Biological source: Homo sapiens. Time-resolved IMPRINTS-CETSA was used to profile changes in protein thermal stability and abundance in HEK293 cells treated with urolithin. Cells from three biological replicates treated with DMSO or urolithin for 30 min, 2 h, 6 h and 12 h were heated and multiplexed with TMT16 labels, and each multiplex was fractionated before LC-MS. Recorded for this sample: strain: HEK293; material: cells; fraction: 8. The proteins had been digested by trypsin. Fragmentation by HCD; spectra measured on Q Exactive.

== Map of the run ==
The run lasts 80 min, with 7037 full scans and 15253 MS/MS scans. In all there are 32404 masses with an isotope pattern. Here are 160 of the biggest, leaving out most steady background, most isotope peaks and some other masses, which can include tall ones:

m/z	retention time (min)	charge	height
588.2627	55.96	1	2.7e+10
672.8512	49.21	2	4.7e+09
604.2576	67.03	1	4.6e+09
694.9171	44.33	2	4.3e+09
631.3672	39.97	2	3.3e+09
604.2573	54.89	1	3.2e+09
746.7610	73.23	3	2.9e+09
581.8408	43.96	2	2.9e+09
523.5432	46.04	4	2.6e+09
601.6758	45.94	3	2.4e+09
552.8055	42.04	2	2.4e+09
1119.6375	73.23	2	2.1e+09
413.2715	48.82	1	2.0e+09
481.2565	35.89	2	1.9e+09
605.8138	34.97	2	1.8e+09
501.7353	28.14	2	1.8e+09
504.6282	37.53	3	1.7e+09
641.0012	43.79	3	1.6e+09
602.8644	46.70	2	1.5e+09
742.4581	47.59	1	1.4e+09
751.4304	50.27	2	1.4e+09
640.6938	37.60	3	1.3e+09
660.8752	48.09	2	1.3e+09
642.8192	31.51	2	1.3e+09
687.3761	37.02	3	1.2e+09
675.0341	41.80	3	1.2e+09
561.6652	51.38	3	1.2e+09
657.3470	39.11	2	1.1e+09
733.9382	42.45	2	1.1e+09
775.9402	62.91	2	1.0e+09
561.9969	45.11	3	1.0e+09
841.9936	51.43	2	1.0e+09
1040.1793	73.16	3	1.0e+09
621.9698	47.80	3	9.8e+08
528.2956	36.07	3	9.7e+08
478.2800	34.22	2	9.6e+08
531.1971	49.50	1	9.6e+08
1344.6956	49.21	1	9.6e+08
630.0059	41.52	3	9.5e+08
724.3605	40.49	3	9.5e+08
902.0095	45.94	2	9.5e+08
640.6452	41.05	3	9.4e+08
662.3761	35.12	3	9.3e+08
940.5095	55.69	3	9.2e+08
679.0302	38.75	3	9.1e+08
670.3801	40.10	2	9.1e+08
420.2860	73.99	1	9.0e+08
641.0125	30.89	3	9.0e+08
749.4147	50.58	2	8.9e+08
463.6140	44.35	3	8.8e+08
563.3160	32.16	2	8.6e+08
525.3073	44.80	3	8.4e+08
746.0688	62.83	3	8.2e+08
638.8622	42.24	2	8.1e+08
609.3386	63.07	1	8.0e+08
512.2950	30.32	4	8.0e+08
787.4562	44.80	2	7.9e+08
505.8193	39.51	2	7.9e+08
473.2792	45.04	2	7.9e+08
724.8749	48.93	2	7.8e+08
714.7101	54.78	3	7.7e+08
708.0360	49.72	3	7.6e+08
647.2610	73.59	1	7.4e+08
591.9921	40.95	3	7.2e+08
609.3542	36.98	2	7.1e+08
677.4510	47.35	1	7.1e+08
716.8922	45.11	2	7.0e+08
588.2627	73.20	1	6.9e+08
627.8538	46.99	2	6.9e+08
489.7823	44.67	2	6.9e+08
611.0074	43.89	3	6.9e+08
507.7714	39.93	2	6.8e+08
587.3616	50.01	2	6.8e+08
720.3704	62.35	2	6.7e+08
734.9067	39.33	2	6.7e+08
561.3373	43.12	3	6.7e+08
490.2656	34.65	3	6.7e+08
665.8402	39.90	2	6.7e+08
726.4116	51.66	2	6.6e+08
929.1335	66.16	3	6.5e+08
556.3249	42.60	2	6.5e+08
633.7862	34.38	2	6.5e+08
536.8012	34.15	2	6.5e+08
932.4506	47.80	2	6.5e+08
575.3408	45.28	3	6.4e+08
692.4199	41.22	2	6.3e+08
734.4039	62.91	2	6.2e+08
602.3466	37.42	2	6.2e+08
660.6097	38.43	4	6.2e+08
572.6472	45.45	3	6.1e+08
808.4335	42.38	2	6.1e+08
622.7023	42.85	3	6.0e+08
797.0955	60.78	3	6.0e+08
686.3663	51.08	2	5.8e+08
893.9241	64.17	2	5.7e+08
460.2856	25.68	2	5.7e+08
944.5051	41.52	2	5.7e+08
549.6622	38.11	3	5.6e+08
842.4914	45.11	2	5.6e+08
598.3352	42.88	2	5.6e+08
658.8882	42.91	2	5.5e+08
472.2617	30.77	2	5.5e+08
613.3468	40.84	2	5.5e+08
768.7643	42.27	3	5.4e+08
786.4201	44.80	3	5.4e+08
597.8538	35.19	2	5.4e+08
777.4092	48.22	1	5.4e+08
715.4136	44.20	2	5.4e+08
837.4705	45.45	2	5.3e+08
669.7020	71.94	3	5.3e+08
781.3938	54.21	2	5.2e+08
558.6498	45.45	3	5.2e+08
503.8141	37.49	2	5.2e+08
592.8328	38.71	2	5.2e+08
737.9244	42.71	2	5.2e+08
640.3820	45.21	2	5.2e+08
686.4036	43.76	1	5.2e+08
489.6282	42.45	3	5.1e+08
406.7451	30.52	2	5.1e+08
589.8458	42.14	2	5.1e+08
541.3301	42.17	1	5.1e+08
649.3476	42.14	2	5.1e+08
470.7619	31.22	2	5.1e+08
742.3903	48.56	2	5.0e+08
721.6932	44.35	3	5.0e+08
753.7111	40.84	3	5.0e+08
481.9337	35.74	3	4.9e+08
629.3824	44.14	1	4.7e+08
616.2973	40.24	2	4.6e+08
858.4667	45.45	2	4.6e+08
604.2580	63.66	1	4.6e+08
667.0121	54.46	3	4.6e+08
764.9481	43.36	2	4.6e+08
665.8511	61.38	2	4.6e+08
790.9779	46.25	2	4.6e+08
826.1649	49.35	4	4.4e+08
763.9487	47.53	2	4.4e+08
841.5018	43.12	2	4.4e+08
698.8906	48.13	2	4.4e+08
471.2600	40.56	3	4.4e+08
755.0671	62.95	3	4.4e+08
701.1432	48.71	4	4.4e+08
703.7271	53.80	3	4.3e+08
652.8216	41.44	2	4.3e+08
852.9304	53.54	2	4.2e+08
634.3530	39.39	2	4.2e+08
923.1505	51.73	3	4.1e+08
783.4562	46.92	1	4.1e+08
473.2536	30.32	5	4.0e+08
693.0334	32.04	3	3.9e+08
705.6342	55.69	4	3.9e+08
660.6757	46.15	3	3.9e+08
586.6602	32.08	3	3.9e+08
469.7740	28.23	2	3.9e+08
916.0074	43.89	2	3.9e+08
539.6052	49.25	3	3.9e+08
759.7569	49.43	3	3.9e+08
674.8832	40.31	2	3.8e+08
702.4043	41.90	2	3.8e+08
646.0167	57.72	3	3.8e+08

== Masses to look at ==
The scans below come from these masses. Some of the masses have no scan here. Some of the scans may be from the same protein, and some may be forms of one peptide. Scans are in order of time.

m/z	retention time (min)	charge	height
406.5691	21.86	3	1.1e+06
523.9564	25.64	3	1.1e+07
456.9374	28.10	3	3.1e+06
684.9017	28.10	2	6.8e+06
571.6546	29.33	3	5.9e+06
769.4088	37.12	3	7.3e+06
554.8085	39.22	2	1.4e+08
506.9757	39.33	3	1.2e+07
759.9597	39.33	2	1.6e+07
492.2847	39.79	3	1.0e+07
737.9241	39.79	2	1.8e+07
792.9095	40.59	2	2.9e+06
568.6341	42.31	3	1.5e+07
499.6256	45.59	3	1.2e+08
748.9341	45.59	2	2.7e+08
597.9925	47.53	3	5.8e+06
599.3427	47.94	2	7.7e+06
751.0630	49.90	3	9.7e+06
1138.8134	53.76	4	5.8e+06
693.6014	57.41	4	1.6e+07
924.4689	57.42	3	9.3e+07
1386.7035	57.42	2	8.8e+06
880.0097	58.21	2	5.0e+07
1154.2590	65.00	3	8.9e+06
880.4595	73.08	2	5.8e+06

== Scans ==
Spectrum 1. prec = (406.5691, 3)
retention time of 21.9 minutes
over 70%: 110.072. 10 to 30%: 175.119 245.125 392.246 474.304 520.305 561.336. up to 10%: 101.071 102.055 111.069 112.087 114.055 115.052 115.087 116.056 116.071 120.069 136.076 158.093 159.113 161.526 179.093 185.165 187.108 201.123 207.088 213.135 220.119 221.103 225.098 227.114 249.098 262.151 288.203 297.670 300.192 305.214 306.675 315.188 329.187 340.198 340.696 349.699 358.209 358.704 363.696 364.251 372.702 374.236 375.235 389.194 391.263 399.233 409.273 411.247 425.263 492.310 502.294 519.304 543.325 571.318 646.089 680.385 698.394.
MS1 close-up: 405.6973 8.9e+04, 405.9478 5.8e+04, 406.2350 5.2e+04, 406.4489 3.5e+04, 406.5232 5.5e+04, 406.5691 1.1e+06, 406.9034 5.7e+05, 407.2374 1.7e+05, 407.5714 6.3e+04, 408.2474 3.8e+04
Annotation: 101.071: imm(Q), 110.072: imm(H), 112.087: imm(R-NH3), 158.093: y1-NH3+, 159.113: internal SV-CO, 175.119: y1+, 187.108: internal SV, 201.123: internal LS, 207.088: internal HS-H2O, 225.098: internal HS, 245.125: y2-NH3+, 262.151: y2+, 300.192: internal SVL, 305.214: whole tag, 329.187: b3++, 340.696: y6-H2O++, 349.699: y6++, 358.209: y3-NH3+, 363.696: b4-H2O++, 364.251: a1+, 372.702: b4++, 375.235: y3+, 392.246: b1+, 474.304: y4+, 492.310: a2+, 502.294: b2-H2O+, 520.305: b2+, 543.325: y5-H2O+, 561.336: y5+, 680.385: y6-H2O+, 698.394: y6+
Possible peptides:
- (tmtpro)-SQHSVLSR, probability 99%

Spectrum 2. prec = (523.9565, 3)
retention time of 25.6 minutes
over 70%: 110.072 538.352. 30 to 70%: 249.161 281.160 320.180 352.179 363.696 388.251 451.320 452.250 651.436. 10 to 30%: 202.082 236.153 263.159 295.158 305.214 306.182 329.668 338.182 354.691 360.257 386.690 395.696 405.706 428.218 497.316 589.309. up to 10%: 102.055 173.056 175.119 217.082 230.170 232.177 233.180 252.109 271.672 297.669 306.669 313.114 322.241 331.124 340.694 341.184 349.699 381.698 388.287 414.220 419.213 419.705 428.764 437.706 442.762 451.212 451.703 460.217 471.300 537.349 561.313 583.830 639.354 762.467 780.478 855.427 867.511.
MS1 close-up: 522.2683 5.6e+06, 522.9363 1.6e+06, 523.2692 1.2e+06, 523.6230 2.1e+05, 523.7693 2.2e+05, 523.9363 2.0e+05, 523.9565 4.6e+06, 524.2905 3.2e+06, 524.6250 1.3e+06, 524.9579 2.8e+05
Annotation: 102.055: imm(E), 110.072: imm(H), 202.082: internal NS, 217.082: internal SE, 252.109: internal HN, 295.158: b2++, 305.214: whole tag, 313.114: internal NSE-H2O, 331.124: internal NSE, 352.179: b3++, 386.690: b4-H2O++, 395.696: b4++, 451.212: b5-H2O++, 451.320: y1+, 451.703: b5-NH3++, 452.250: b1+, 460.217: b5++, 538.352: y2+, 561.313: a2+, 589.309: b2+, 639.354: b3-CH4SO+, 651.436: y3+, 762.467: y4-H2O+, 780.478: y4+, 855.427: b5-CH4SO+, 867.511: y5+
Possible peptides:
- (tmtpro)-M(ox)HNSEISK(tmtpro), probability 99%

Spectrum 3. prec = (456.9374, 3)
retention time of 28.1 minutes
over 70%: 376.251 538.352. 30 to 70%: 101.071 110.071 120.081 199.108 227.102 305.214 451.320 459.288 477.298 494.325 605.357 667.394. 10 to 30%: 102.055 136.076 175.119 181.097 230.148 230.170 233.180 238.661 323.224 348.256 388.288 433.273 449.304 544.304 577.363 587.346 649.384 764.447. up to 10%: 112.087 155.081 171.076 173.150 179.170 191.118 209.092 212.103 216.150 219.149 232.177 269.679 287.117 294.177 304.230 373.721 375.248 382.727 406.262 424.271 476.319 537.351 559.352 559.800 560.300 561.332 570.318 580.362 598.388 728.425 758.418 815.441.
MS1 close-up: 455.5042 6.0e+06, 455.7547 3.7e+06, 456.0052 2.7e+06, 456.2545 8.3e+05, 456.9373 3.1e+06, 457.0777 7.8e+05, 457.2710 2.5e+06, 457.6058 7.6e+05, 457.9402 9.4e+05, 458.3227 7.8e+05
Annotation: 101.071: imm(Q), 102.055: imm(E), 199.108: internal PE-CO, 209.092: internal PE-H2O, 227.102: internal PE, 269.679: y2++, 305.214: whole tag, 348.256: a1+, 373.721: y4-H2O++, 376.251: b1+, 382.727: y4++, 449.304: a2+, 451.320: y1+, 459.288: b2-H2O+, 477.298: b2+, 538.352: y2+, 577.363: a3+, 587.346: b3-H2O+, 605.357: b3+, 649.384: y3-H2O+, 667.394: y3+, 764.447: y4+
Possible peptides:
- (tmtpro)-ATQPESK(tmtpro), probability 99%

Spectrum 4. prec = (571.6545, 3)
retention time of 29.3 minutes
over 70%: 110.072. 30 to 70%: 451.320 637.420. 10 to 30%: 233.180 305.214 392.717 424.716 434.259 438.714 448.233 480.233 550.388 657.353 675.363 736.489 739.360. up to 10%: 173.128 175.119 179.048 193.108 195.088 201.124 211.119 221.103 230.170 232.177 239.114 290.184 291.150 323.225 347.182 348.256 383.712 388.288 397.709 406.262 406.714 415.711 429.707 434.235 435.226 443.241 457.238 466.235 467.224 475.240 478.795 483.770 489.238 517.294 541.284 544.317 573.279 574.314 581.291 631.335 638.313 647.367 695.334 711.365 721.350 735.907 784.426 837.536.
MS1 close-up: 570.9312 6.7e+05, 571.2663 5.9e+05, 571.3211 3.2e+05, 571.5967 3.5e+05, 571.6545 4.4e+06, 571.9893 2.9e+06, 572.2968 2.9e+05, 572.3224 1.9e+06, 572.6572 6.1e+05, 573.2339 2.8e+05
Annotation: 110.072: imm(H), 173.128: internal TV-CO, 201.124: internal TV, 211.119: internal TH-CO, 221.103: internal TH-H2O, 239.114: internal TH, 305.214: whole tag, 406.262: a1+, 429.707: b5-H2O++, 434.259: b1+, 438.714: b5++, 451.320: y1+, 478.795: y6-H2O++, 480.233: b6-H2O++, 489.238: b6++, 517.294: b2-CH4SO+, 550.388: y2+, 573.279: b8-H2O++, 574.314: b3-CH4SO+, 581.291: b2+, 637.420: y3+, 638.313: b3+, 675.363: b4-CH4SO+, 711.365: a4+, 721.350: b4-H2O+, 736.489: y4+, 739.360: b4+, 837.536: y5+
Possible peptides:
- (tmtpro)-EM(ox)GTHTVSVK(tmtpro), probability 99%

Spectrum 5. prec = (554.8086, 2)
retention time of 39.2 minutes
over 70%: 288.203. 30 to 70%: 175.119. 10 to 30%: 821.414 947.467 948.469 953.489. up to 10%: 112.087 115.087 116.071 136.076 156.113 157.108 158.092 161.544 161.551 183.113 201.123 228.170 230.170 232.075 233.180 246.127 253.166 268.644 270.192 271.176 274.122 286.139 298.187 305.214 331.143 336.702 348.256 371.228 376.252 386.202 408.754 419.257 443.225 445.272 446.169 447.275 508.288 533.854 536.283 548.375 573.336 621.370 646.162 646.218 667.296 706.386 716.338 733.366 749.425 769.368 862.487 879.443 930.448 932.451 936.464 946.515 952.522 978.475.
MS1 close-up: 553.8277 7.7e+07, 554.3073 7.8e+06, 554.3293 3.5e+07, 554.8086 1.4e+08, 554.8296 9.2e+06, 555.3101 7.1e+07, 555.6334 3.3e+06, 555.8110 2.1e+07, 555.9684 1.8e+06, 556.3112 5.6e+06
Annotation: 112.087: imm(R-NH3), 157.108: y1-H2O+, 158.092: y1-NH3+, 175.119: y1+, 246.127: internal C(cam)L-CO, 270.192: y2-H2O+, 271.176: y2-NH3+, 274.122: internal C(cam)L, 286.139: internal LGD, 288.203: y2+, 305.214: whole tag, 331.143: internal C(cam)LG, 348.256: a1+, 376.252: b1+, 386.202: y3-NH3+, 443.225: y4-NH3+, 446.169: internal C(cam)LGD, 508.288: a2+, 536.283: b2+, 573.336: y5+, 621.370: a3+, 706.386: b4+, 716.338: y6-NH3+, 733.366: y6+, 821.414: b5+
Possible peptides:
- (tmtpro)-AC(cam)LGDLR, probability 95%

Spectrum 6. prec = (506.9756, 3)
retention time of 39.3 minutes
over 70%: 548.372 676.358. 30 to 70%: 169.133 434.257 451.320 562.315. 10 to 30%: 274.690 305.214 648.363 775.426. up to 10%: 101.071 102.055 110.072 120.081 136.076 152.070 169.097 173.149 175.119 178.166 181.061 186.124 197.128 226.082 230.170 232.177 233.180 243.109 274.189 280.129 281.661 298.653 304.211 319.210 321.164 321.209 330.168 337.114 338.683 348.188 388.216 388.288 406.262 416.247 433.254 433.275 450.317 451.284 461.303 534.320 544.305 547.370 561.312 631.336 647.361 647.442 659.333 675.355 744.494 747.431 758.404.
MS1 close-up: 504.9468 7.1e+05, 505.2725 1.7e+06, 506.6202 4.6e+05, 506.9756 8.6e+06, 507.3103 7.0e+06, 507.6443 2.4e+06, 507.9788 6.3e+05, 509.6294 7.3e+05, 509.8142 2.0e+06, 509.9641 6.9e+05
Annotation: 101.071: imm(Q), 102.055: imm(E), 169.133: internal VP-CO, 197.128: internal VP, 243.109: internal QN, 274.690: y2++, 305.214: whole tag, 406.262: a1+, 434.257: b1+, 451.320: y1+, 534.320: a2+, 544.305: b2-H2O+, 548.372: y2+, 562.315: b2+, 647.442: y3+, 648.363: a3+, 659.333: b3-NH3+, 676.358: b3+, 744.494: y4+, 747.431: a4+, 758.404: b4-NH3+, 775.426: b4+
Possible peptides:
- (tmtpro)-EQNVPVPK(tmtpro), probability 99%

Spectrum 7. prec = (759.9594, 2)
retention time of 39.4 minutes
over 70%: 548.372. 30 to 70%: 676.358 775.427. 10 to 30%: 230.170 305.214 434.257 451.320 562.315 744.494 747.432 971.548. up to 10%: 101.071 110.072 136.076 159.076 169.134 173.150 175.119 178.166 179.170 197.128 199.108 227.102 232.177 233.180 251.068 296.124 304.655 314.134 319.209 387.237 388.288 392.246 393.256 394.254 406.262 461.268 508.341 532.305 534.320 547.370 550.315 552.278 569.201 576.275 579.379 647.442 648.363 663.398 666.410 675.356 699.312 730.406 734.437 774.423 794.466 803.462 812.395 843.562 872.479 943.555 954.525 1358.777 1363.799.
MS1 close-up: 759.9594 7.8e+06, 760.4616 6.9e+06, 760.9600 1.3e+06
Same neutral mass as scan 6, at another charge and at about the same time. Recurring here: that scan's b1+, b2+, b3+, b4+, y1+, y2+, y3+ and y4+.
Annotation: 101.071: imm(Q), 169.134: internal VP-CO, 197.128: internal VP, 305.214: whole tag, 406.262: a1+, 434.257: b1+, 451.320: y1+, 534.320: a2+, 548.372: y2+, 562.315: b2+, 647.442: y3+, 648.363: a3+, 676.358: b3+, 744.494: y4+, 747.432: a4+, 775.427: b4+, 843.562: y5+, 872.479: b5+, 943.555: a6+, 954.525: b6-NH3+, 971.548: b6+
Possible peptides:
- (tmtpro)-EQNVPVPK(tmtpro), probability 99%

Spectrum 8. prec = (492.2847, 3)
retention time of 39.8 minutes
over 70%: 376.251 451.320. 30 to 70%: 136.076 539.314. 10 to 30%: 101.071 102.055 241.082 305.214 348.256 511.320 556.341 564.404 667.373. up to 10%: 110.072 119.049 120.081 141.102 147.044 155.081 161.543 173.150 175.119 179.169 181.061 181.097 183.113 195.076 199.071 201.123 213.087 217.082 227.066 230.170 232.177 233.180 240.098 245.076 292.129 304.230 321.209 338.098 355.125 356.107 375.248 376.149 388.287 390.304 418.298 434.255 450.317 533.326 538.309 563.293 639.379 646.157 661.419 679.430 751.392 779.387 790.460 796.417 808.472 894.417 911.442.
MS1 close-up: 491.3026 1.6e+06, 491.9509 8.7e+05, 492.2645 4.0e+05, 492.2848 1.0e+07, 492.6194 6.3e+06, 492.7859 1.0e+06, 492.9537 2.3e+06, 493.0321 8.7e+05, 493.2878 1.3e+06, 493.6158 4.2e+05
Annotation: 101.071: imm(Q), 102.055: imm(E), 136.076: imm(Y), 217.082: internal ED-CO, 227.066: internal ED-H2O, 245.076: internal ED, 292.129: internal YQ, 305.214: whole tag, 348.256: a1+, 376.251: b1+, 451.320: y1+, 511.320: a2+, 539.314: b2+, 564.404: y2+, 639.379: a3+, 661.419: y3-H2O+, 667.373: b3+, 679.430: y3+, 779.387: b4-NH3+, 790.460: y4-H2O+, 796.417: b4+, 808.472: y4+, 894.417: b5-NH3+, 911.442: b5+
Possible peptides:
- (tmtpro)-AYQEDLK(tmtpro), probability 99%

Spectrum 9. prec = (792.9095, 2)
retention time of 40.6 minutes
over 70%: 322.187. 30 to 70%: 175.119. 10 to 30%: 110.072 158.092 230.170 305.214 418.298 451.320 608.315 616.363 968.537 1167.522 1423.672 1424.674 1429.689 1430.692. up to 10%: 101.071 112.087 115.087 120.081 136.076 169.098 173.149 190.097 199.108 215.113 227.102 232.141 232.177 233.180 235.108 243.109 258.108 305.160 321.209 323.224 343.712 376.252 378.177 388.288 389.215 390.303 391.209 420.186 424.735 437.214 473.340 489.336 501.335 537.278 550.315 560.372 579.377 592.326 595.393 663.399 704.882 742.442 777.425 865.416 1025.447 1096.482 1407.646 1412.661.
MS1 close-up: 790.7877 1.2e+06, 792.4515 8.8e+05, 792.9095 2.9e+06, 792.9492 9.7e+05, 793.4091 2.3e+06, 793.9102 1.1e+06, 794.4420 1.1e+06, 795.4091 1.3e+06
Annotation: 112.087: imm(R-NH3), 136.076: imm(Y), 158.092: y1-NH3+, 175.119: y1+, 215.113: y2-NH3+, 232.141: y2+, 258.108: internal GAE, 305.214: whole tag, 378.177: y3-NH3+, 390.303: a1+, 418.298: b1+, 489.336: b2+, 537.278: y5+, 560.372: b3+, 608.315: y6+, 777.425: b5+, 865.416: y9+, 1025.447: y10+, 1096.482: y11+, 1167.522: y12+
Possible peptides:
- (tmtpro)-LAAC(cam)GAEAAAYGR, probability 99%

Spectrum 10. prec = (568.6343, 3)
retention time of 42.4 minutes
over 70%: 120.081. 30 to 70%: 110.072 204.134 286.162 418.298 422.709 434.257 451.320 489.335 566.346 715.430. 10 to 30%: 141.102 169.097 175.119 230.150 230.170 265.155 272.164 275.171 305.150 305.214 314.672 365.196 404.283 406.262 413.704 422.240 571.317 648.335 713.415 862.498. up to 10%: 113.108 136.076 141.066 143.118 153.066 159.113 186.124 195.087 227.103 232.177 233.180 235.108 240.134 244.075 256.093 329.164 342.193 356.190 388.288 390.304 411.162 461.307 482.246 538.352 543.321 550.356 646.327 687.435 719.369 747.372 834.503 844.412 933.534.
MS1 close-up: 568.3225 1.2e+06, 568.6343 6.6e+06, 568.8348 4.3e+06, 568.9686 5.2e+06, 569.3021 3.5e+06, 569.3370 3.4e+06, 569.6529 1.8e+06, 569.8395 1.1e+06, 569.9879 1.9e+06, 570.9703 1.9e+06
Annotation: 110.072: imm(H), 120.081: imm(F), 195.087: internal HG, 286.162: b2++, 305.214: whole tag, 314.672: b3++, 356.190: b4-H2O++, 365.196: b4++, 406.262: a1+, 411.162: internal HGTD, 413.704: b5-H2O++, 422.709: b5++, 434.257: b1+, 451.320: y1+, 543.321: a2+, 566.346: y2+, 571.317: b2+, 713.415: y3+, 844.412: b5+
Possible peptides:
- (tmtpro)-EHGTDFFDK(tmtpro), probability 99%

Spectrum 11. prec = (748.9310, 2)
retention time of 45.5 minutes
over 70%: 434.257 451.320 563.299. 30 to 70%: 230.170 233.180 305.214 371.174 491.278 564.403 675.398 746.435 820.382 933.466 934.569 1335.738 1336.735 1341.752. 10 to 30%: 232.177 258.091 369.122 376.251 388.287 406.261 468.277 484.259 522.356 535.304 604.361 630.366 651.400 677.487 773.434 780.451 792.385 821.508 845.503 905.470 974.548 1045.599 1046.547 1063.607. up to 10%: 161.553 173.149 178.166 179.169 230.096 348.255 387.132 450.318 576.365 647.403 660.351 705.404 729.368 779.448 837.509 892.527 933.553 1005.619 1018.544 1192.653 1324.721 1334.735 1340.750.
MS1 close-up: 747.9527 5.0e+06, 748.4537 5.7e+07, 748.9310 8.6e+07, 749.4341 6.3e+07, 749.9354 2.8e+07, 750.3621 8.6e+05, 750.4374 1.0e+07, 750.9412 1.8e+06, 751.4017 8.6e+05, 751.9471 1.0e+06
Annotation: 305.214: whole tag, 369.122: internal EPC(cam)-H2O, 371.174: internal PC(cam)L, 387.132: internal EPC(cam), 406.261: a1+, 434.257: b1+, 451.320: y1+, 484.259: internal PC(cam)LL, 535.304: a2+, 563.299: b2+, 564.403: y2+, 660.351: b3+, 677.487: y3+, 792.385: a4+, 820.382: b4+, 837.509: y4+, 905.470: a5+, 933.466: b5+, 934.569: y5+, 1045.599: y6-H2O+, 1046.547: b6+, 1063.607: y6+
Possible peptides:
- (tmtpro)-EEPC(cam)LLK(tmtpro), probability 90%
Another precursor seems to contribute: (tmtpro)-ADLAAVEAK(tmtpro) (2+, m/z 748.45): 491.278: b2+, 522.356: y2+, 604.361: b3+, 651.400: y3+, 675.398: b4+, 746.435: b5+, 821.508: y5+, 845.503: b6+, 974.548: b7+, 1005.619: y7+

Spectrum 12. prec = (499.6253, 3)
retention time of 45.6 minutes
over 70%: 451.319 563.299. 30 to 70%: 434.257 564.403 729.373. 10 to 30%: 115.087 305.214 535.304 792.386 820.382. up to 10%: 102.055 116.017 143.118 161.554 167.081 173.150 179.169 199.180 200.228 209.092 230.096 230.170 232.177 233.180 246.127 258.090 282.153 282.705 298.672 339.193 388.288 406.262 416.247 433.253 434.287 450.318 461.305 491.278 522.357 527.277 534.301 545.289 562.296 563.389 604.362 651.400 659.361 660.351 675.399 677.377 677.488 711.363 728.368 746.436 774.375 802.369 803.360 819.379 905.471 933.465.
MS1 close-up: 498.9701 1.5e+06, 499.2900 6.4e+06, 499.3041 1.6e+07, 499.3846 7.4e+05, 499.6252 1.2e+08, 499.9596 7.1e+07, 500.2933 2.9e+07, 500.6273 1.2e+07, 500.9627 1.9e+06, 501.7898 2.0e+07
The same neutral mass as scan 11, in a different charge state and at about the same time. Shared peaks include scan 11's b1+, b2+, b3+, b4+, b5+, y1+, y2+ and y3+.
Annotation: 102.055: imm(E), 230.096: internal PC(cam)-CO, 258.090: internal PC(cam), 282.705: y2++, 305.214: whole tag, 406.262: a1+, 434.257: b1+, 451.319: y1+, 535.304: a2+, 545.289: b2-H2O+, 563.299: b2+, 564.403: y2+, 660.351: b3+, 677.488: y3+, 792.386: a4+, 802.369: b4-H2O+, 820.382: b4+, 905.471: a5+, 933.465: b5+
Possible peptides:
- (tmtpro)-EEPC(cam)LLK(tmtpro), probability 99%
Another precursor seems to contribute: (tmtpro)-ADLAAVEAK(tmtpro) (3+, m/z 499.30): 491.278: b2+, 522.357: y2+, 604.362: b3+, 651.400: y3+, 675.399: b4+, 746.436: b5+

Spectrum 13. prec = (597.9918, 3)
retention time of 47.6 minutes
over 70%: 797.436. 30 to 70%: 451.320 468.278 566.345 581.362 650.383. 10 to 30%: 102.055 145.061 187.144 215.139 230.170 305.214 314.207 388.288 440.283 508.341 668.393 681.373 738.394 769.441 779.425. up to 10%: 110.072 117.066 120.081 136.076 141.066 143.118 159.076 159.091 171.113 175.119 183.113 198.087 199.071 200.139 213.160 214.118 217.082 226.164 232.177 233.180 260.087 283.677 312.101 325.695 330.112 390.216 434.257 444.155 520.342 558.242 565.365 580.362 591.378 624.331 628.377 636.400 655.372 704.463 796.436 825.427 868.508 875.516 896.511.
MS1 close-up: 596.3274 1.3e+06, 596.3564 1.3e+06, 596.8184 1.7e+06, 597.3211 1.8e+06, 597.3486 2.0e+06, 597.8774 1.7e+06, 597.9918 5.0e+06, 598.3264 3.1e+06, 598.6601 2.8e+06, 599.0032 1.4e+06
Annotation: 102.055: imm(E), 117.066: internal SG-CO, 136.076: imm(Y), 141.066: internal AS-H2O, 143.118: internal VA-CO, 145.061: internal SG, 159.076: internal AS, 171.113: internal VA, 199.071: internal SE-H2O, 217.082: internal SE, 226.164: y1++, 260.087: internal SGD, 283.677: y2++, 305.214: whole tag, 440.283: a1+, 451.320: y1+, 468.278: b1+, 566.345: y2+, 581.362: b2+, 650.383: b3-H2O+, 668.393: b3+, 681.373: y3+, 738.394: y4+, 769.441: a4+, 779.425: b4-H2O+, 797.436: b4+, 825.427: y5+, 868.508: a5+, 896.511: b5+
Possible peptides:
- (tmtpro)-YLSEVASGDN(deam)K(tmtpro), probability 99%

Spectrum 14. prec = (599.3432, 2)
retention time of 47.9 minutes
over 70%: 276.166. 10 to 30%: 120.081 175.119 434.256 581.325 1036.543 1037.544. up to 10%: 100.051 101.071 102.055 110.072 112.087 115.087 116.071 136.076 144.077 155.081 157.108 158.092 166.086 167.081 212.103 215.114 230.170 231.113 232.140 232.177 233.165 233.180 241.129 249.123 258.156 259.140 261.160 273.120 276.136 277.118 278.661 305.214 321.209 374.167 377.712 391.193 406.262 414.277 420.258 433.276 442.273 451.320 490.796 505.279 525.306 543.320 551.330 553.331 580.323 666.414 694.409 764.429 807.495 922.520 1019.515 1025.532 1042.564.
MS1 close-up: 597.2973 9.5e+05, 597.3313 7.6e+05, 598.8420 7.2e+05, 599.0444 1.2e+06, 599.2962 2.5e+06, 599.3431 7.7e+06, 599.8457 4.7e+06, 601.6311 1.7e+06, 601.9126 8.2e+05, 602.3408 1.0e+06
Annotation: 102.055: imm(E), 112.087: imm(R-NH3), 120.081: imm(F), 157.108: y1-H2O+, 158.092: y1-NH3+, 175.119: y1+, 233.165: internal FI-CO, 258.156: y2-H2O+, 259.140: y2-NH3+, 261.160: internal FI, 276.166: y2+, 305.214: whole tag, 374.167: y3-NH3+, 391.193: y3+, 406.262: a1+, 434.256: b1+, 553.331: a2+, 581.325: b2+, 666.414: a3+, 694.409: b3+, 764.429: y6+, 807.495: b4+, 922.520: b5+
Possible peptides:
- (tmtpro)-EFIIDTR, probability 98%

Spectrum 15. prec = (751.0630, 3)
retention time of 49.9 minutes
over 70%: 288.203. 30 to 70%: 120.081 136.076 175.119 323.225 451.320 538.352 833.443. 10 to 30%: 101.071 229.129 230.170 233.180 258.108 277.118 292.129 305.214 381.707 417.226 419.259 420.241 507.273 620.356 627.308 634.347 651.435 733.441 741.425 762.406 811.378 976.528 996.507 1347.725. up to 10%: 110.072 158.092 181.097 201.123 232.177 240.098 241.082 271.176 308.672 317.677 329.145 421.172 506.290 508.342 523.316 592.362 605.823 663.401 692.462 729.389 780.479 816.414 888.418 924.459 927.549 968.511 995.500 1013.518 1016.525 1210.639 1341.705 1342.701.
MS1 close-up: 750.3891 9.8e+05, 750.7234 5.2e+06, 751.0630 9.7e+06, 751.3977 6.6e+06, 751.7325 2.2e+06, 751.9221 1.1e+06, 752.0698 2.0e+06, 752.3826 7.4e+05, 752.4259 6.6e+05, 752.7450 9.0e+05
Annotation: 101.071: imm(Q), 120.081: imm(F), 136.076: imm(Y), 305.214: whole tag, 329.145: internal QEA, 419.259: b1+, 421.172: internal YQE, 451.320: y1+, 506.290: b2+, 538.352: y2+, 634.347: b3+, 651.435: y3+, 762.406: b4+, 780.479: y4+, 816.414: b5-NH3+, 833.443: b5+, 927.549: y5+, 968.511: a6+, 996.507: b6+
Possible peptides:
- (tmtpro)-NSQQAYQEAFEISK(tmtpro), probability 99%

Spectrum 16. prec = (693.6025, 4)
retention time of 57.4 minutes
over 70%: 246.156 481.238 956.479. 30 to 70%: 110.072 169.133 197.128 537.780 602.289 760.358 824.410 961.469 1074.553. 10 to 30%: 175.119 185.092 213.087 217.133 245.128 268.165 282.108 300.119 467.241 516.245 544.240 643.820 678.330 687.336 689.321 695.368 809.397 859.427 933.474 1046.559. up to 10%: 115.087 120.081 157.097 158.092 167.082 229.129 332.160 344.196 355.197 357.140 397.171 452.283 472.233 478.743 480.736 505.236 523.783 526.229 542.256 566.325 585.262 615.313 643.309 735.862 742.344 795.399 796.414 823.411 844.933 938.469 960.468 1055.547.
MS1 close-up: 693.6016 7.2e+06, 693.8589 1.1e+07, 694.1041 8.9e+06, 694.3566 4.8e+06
Annotation: 110.072: imm(H), 120.081: imm(F), 157.097: internal SP-CO, 158.092: y1-NH3+, 167.082: internal SP-H2O, 169.133: internal VP-CO, 175.119: y1+, 185.092: internal SP, 197.128: internal VP, 213.087: internal PD, 217.133: internal PF-CO, 229.129: y2-NH3+, 245.128: internal PF, 246.156: y2+, 268.165: internal PVA, 282.108: internal PDS-H2O, 300.119: internal PDS, 332.160: internal SPF, 344.196: internal PFV, 355.197: internal PVAS, 357.140: internal PSGD, 397.171: internal PDSP, 452.283: b1+, 472.233: b5-H2O++, 478.743: y10++, 481.238: b5++, 505.236: y5+, 537.780: b6++, 544.240: internal PDSPF, 566.325: b2+, 585.262: y6-NH3+, 602.289: y6+, 643.309: internal PDSPFV, 643.820: b8++, 687.336: b9++, 689.321: y7+, 695.368: b3+, 735.862: b10++, 742.344: y8-H2O+, 760.358: y8+, 796.414: a4+, 809.397: b11++, 824.410: b4+, 859.427: y9+, 933.474: a5+, 938.469: y10-H2O+, 956.479: y10+, 961.469: b5+, 1046.559: a6+, 1055.547: y11+, 1074.553: b6+
Possible peptides:
- (tmtpro)-FNEEHIPDSPFVVPVASPSGDAR, probability 99%

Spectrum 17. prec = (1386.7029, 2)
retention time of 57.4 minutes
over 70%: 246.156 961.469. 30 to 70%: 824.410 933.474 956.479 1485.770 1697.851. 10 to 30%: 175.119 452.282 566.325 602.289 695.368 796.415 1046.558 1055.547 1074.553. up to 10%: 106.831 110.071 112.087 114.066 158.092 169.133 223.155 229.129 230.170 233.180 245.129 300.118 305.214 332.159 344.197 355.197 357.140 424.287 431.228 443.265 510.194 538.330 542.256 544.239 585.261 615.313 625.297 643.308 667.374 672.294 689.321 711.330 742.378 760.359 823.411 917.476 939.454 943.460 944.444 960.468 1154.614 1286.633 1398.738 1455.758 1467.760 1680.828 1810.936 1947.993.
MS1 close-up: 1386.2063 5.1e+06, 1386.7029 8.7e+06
Annotation: 110.071: imm(H), 112.087: imm(R-NH3), 158.092: y1-NH3+, 175.119: y1+, 229.129: y2-NH3+, 245.129: internal PF, 246.156: y2+, 300.118: internal PDS, 305.214: whole tag, 332.159: internal SPF, 344.197: internal PFV, 355.197: internal PVAS, 357.140: internal PSGD, 424.287: a1+, 431.228: internal SPFV, 443.265: internal PFVV, 452.282: b1+, 510.194: internal NEEH, 538.330: a2+, 544.239: internal PDSPF, 566.325: b2+, 585.261: y6-NH3+, 602.289: y6+, 643.308: internal PDSPFV, 667.374: a3+, 672.294: y7-NH3+, 689.321: y7+, 695.368: b3+, 760.359: y8+, 796.415: a4+, 824.410: b4+, 933.474: a5+, 939.454: y10-NH3+, 943.460: b5-H2O+, 944.444: b5-NH3+, 956.479: y10+, 961.469: b5+, 1046.558: a6+, 1055.547: y11+, 1074.553: b6+, 1154.614: y12+, 1286.633: b8+, 1398.738: y14+, 1467.760: y15-H2O+, 1485.770: y15+, 1680.828: y17-NH3+, 1697.851: y17+, 1810.936: y18+, 1947.993: y19+
Possible peptides:
- (tmtpro)-FNEEHIPDSPFVVPVASPSGDAR isolated at M+1, probability 99%

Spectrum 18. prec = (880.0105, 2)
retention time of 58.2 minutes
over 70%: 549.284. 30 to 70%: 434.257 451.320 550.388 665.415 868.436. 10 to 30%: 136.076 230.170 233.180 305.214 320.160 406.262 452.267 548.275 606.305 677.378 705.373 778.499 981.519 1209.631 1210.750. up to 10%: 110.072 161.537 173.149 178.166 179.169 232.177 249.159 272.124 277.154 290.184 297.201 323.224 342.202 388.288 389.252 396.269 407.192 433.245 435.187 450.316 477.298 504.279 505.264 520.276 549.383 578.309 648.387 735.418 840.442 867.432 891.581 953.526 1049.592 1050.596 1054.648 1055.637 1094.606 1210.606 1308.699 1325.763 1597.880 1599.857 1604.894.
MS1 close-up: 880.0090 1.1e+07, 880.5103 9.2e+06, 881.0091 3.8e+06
Annotation: 136.076: imm(Y), 249.159: internal YL-CO, 272.124: internal N(deam)GV, 277.154: internal YL, 305.214: whole tag, 320.160: internal GVY, 342.202: internal LID, 406.262: a1+, 433.245: internal GVYL, 434.257: b1+, 435.187: internal N(deam)GVY, 451.320: y1+, 505.264: internal YLID, 549.284: b2+, 550.388: y2+, 578.309: a3+, 606.305: b3+, 648.387: y3-NH3+, 665.415: y3+, 677.378: a4+, 705.373: b4+, 778.499: y4+, 840.442: a5+, 868.436: b5+, 891.581: y5+, 953.526: a6+, 981.519: b6+, 1054.648: y6+, 1094.606: b7+, 1209.631: b8+, 1308.699: b9+, 1325.763: y9+
Possible peptides:
- (tmtpro)-EN(deam)GVYLIDVK(tmtpro), probability 99%

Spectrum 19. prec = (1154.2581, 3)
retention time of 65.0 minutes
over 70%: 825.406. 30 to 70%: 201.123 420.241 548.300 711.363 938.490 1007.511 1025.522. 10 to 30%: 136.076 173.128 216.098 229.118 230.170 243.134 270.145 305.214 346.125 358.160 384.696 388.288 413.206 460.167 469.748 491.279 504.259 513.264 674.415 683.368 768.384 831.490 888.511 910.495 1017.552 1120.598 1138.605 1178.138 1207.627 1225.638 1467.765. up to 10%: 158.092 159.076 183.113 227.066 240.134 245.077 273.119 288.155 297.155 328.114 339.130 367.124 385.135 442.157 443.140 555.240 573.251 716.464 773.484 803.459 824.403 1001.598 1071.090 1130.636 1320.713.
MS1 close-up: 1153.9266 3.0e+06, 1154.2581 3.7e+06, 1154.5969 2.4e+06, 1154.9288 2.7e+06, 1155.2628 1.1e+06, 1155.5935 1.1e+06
Annotation: 136.076: imm(Y), 159.076: y2-H2O+, 173.128: internal LS-CO, 183.113: internal LS-H2O, 201.123: internal LS, 216.098: internal NT, 227.066: internal ED-H2O, 229.118: internal DI, 243.134: internal IE, 245.077: internal ED, 270.145: internal SLS-H2O, 288.155: internal SLS, 305.214: whole tag, 328.114: internal TED-H2O, 346.125: internal TED, 358.160: internal EDL, 420.241: b1+, 460.167: internal NTED, 491.279: b2+, 548.300: b3+, 674.415: internal GPSK(tmtpro), 683.368: a4+, 711.363: b4+, 716.464: internal PSK(tmtpro)V, 768.384: b5+, 825.406: b6+, 831.490: internal PSK(tmtpro)VD, 910.495: a7+, 938.490: b7+, 1007.511: b8-H2O+, 1025.522: b8+, 1071.090: b16++, 1120.598: b9-H2O+, 1138.605: b9+, 1178.138: b18++, 1207.627: b10-H2O+, 1225.638: b10+, 1320.713: b11-H2O+, 1467.765: b12+
Possible peptides:
- (tmtpro)-DAGYGGLSLSIEGPSK(tmtpro)VDINTEDLEDGT, probability 90%

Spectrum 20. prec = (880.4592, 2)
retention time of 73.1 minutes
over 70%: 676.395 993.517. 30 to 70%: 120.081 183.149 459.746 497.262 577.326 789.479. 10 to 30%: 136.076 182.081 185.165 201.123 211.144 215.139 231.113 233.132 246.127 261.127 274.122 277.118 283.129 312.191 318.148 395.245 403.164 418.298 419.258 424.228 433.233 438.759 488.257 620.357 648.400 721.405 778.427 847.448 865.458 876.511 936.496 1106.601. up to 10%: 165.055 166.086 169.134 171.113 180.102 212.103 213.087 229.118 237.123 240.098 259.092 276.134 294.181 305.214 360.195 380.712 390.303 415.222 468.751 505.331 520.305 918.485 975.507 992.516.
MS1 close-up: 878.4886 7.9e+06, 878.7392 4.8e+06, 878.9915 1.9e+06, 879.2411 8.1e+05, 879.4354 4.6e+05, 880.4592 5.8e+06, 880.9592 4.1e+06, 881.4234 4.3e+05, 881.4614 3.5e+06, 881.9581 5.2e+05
Annotation: 120.081: imm(F), 166.086: y1+, 277.118: y2-H2O+, 305.214: whole tag, 318.148: internal GLM(ox), 360.195: internal M(ox)LV, 390.303: a1+, 418.298: b1+, 505.331: b2+, 620.357: b3+, 721.405: b4+, 778.427: b5+, 847.448: b6-H2O+, 865.458: b6+, 918.485: b7-H2O+, 936.496: b7+, 975.507: b8-H2O+, 993.517: b8+, 1106.601: b9+
Possible peptides:
- (tmtpro)-ISDTGSAGLM(ox)LVEF, probability 99%

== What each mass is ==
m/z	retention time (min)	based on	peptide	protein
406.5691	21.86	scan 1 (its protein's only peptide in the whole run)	(tmtpro)-SQHSVLSR	STX3 (rests on one peptide)
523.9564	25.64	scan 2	(tmtpro)-M(ox)HNSEISK(tmtpro)	SOX3 (or a close relative)
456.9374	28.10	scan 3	(tmtpro)-ATQPESK(tmtpro)	YWHAB
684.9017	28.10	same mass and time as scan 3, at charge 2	(tmtpro)-ATQPESK(tmtpro)	YWHAB
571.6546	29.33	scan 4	(tmtpro)-EM(ox)GTHTVSVK(tmtpro)	FLNA
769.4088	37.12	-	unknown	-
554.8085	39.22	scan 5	(tmtpro)-AC(cam)LGDLR	SOX3
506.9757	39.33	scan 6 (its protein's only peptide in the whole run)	(tmtpro)-EQNVPVPK(tmtpro)	FAHD2A (or a close relative) (rests on one peptide)
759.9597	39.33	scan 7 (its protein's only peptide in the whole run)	(tmtpro)-EQNVPVPK(tmtpro)	FAHD2A (or a close relative) (rests on one peptide)
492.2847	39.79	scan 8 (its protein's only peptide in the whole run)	(tmtpro)-AYQEDLK(tmtpro)	WBP4 (rests on one peptide)
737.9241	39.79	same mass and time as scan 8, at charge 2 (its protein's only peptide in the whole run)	(tmtpro)-AYQEDLK(tmtpro)	WBP4 (rests on one peptide)
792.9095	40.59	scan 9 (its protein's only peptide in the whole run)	(tmtpro)-LAAC(cam)GAEAAAYGR	NDUFAF8 (rests on one peptide)
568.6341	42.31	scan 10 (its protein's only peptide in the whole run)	(tmtpro)-EHGTDFFDK(tmtpro)	ABRAXAS2 (rests on one peptide)
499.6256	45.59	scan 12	(tmtpro)-EEPC(cam)LLK(tmtpro)	FLNA (or a close relative)
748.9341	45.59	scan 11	(tmtpro)-EEPC(cam)LLK(tmtpro)	FLNA (or a close relative)
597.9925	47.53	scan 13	(tmtpro)-YLSEVASGDN(deam)K(tmtpro)	YWHAB
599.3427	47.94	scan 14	(tmtpro)-EFIIDTR	FLNA (or a close relative)
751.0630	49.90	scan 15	(tmtpro)-NSQQAYQEAFEISK(tmtpro)	YWHAB
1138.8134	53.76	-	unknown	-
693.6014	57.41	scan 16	(tmtpro)-FNEEHIPDSPFVVPVASPSGDAR	FLNA
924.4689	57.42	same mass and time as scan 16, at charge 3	(tmtpro)-FNEEHIPDSPFVVPVASPSGDAR	FLNA
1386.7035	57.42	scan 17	(tmtpro)-FNEEHIPDSPFVVPVASPSGDAR isolated at M+1	FLNA
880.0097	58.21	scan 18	(tmtpro)-EN(deam)GVYLIDVK(tmtpro)	FLNA
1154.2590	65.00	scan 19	(tmtpro)-DAGYGGLSLSIEGPSK(tmtpro)VDINTEDLEDGT	FLNA
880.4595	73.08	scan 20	(tmtpro)-ISDTGSAGLM(ox)LVEF	PDIA3

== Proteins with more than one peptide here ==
- Scans 2 and 5: 2 peptides of Transcription factor SOX-3 (SOX3, P41225). These scans cover residues 164-171 and 392-398 of its 446 residues. 1 of the peptides could also come from a close relative.
- Scans 3, 13 and 15: 3 peptides of 14-3-3 protein beta/alpha (YWHAB, P31946). These scans cover residues 111-117, 130-140 and 146-159 of its 246 residues.
- Scans 4, 11, 12, 14, 16, 17, 18 and 19: 6 peptides of Filamin-A (FLNA, P21333). These scans cover residues 1994-2000, 2067-2101, 2206-2215, 2311-2333 and 2396-2405 of its 2647 residues. 2 of the peptides could also come from a close relative.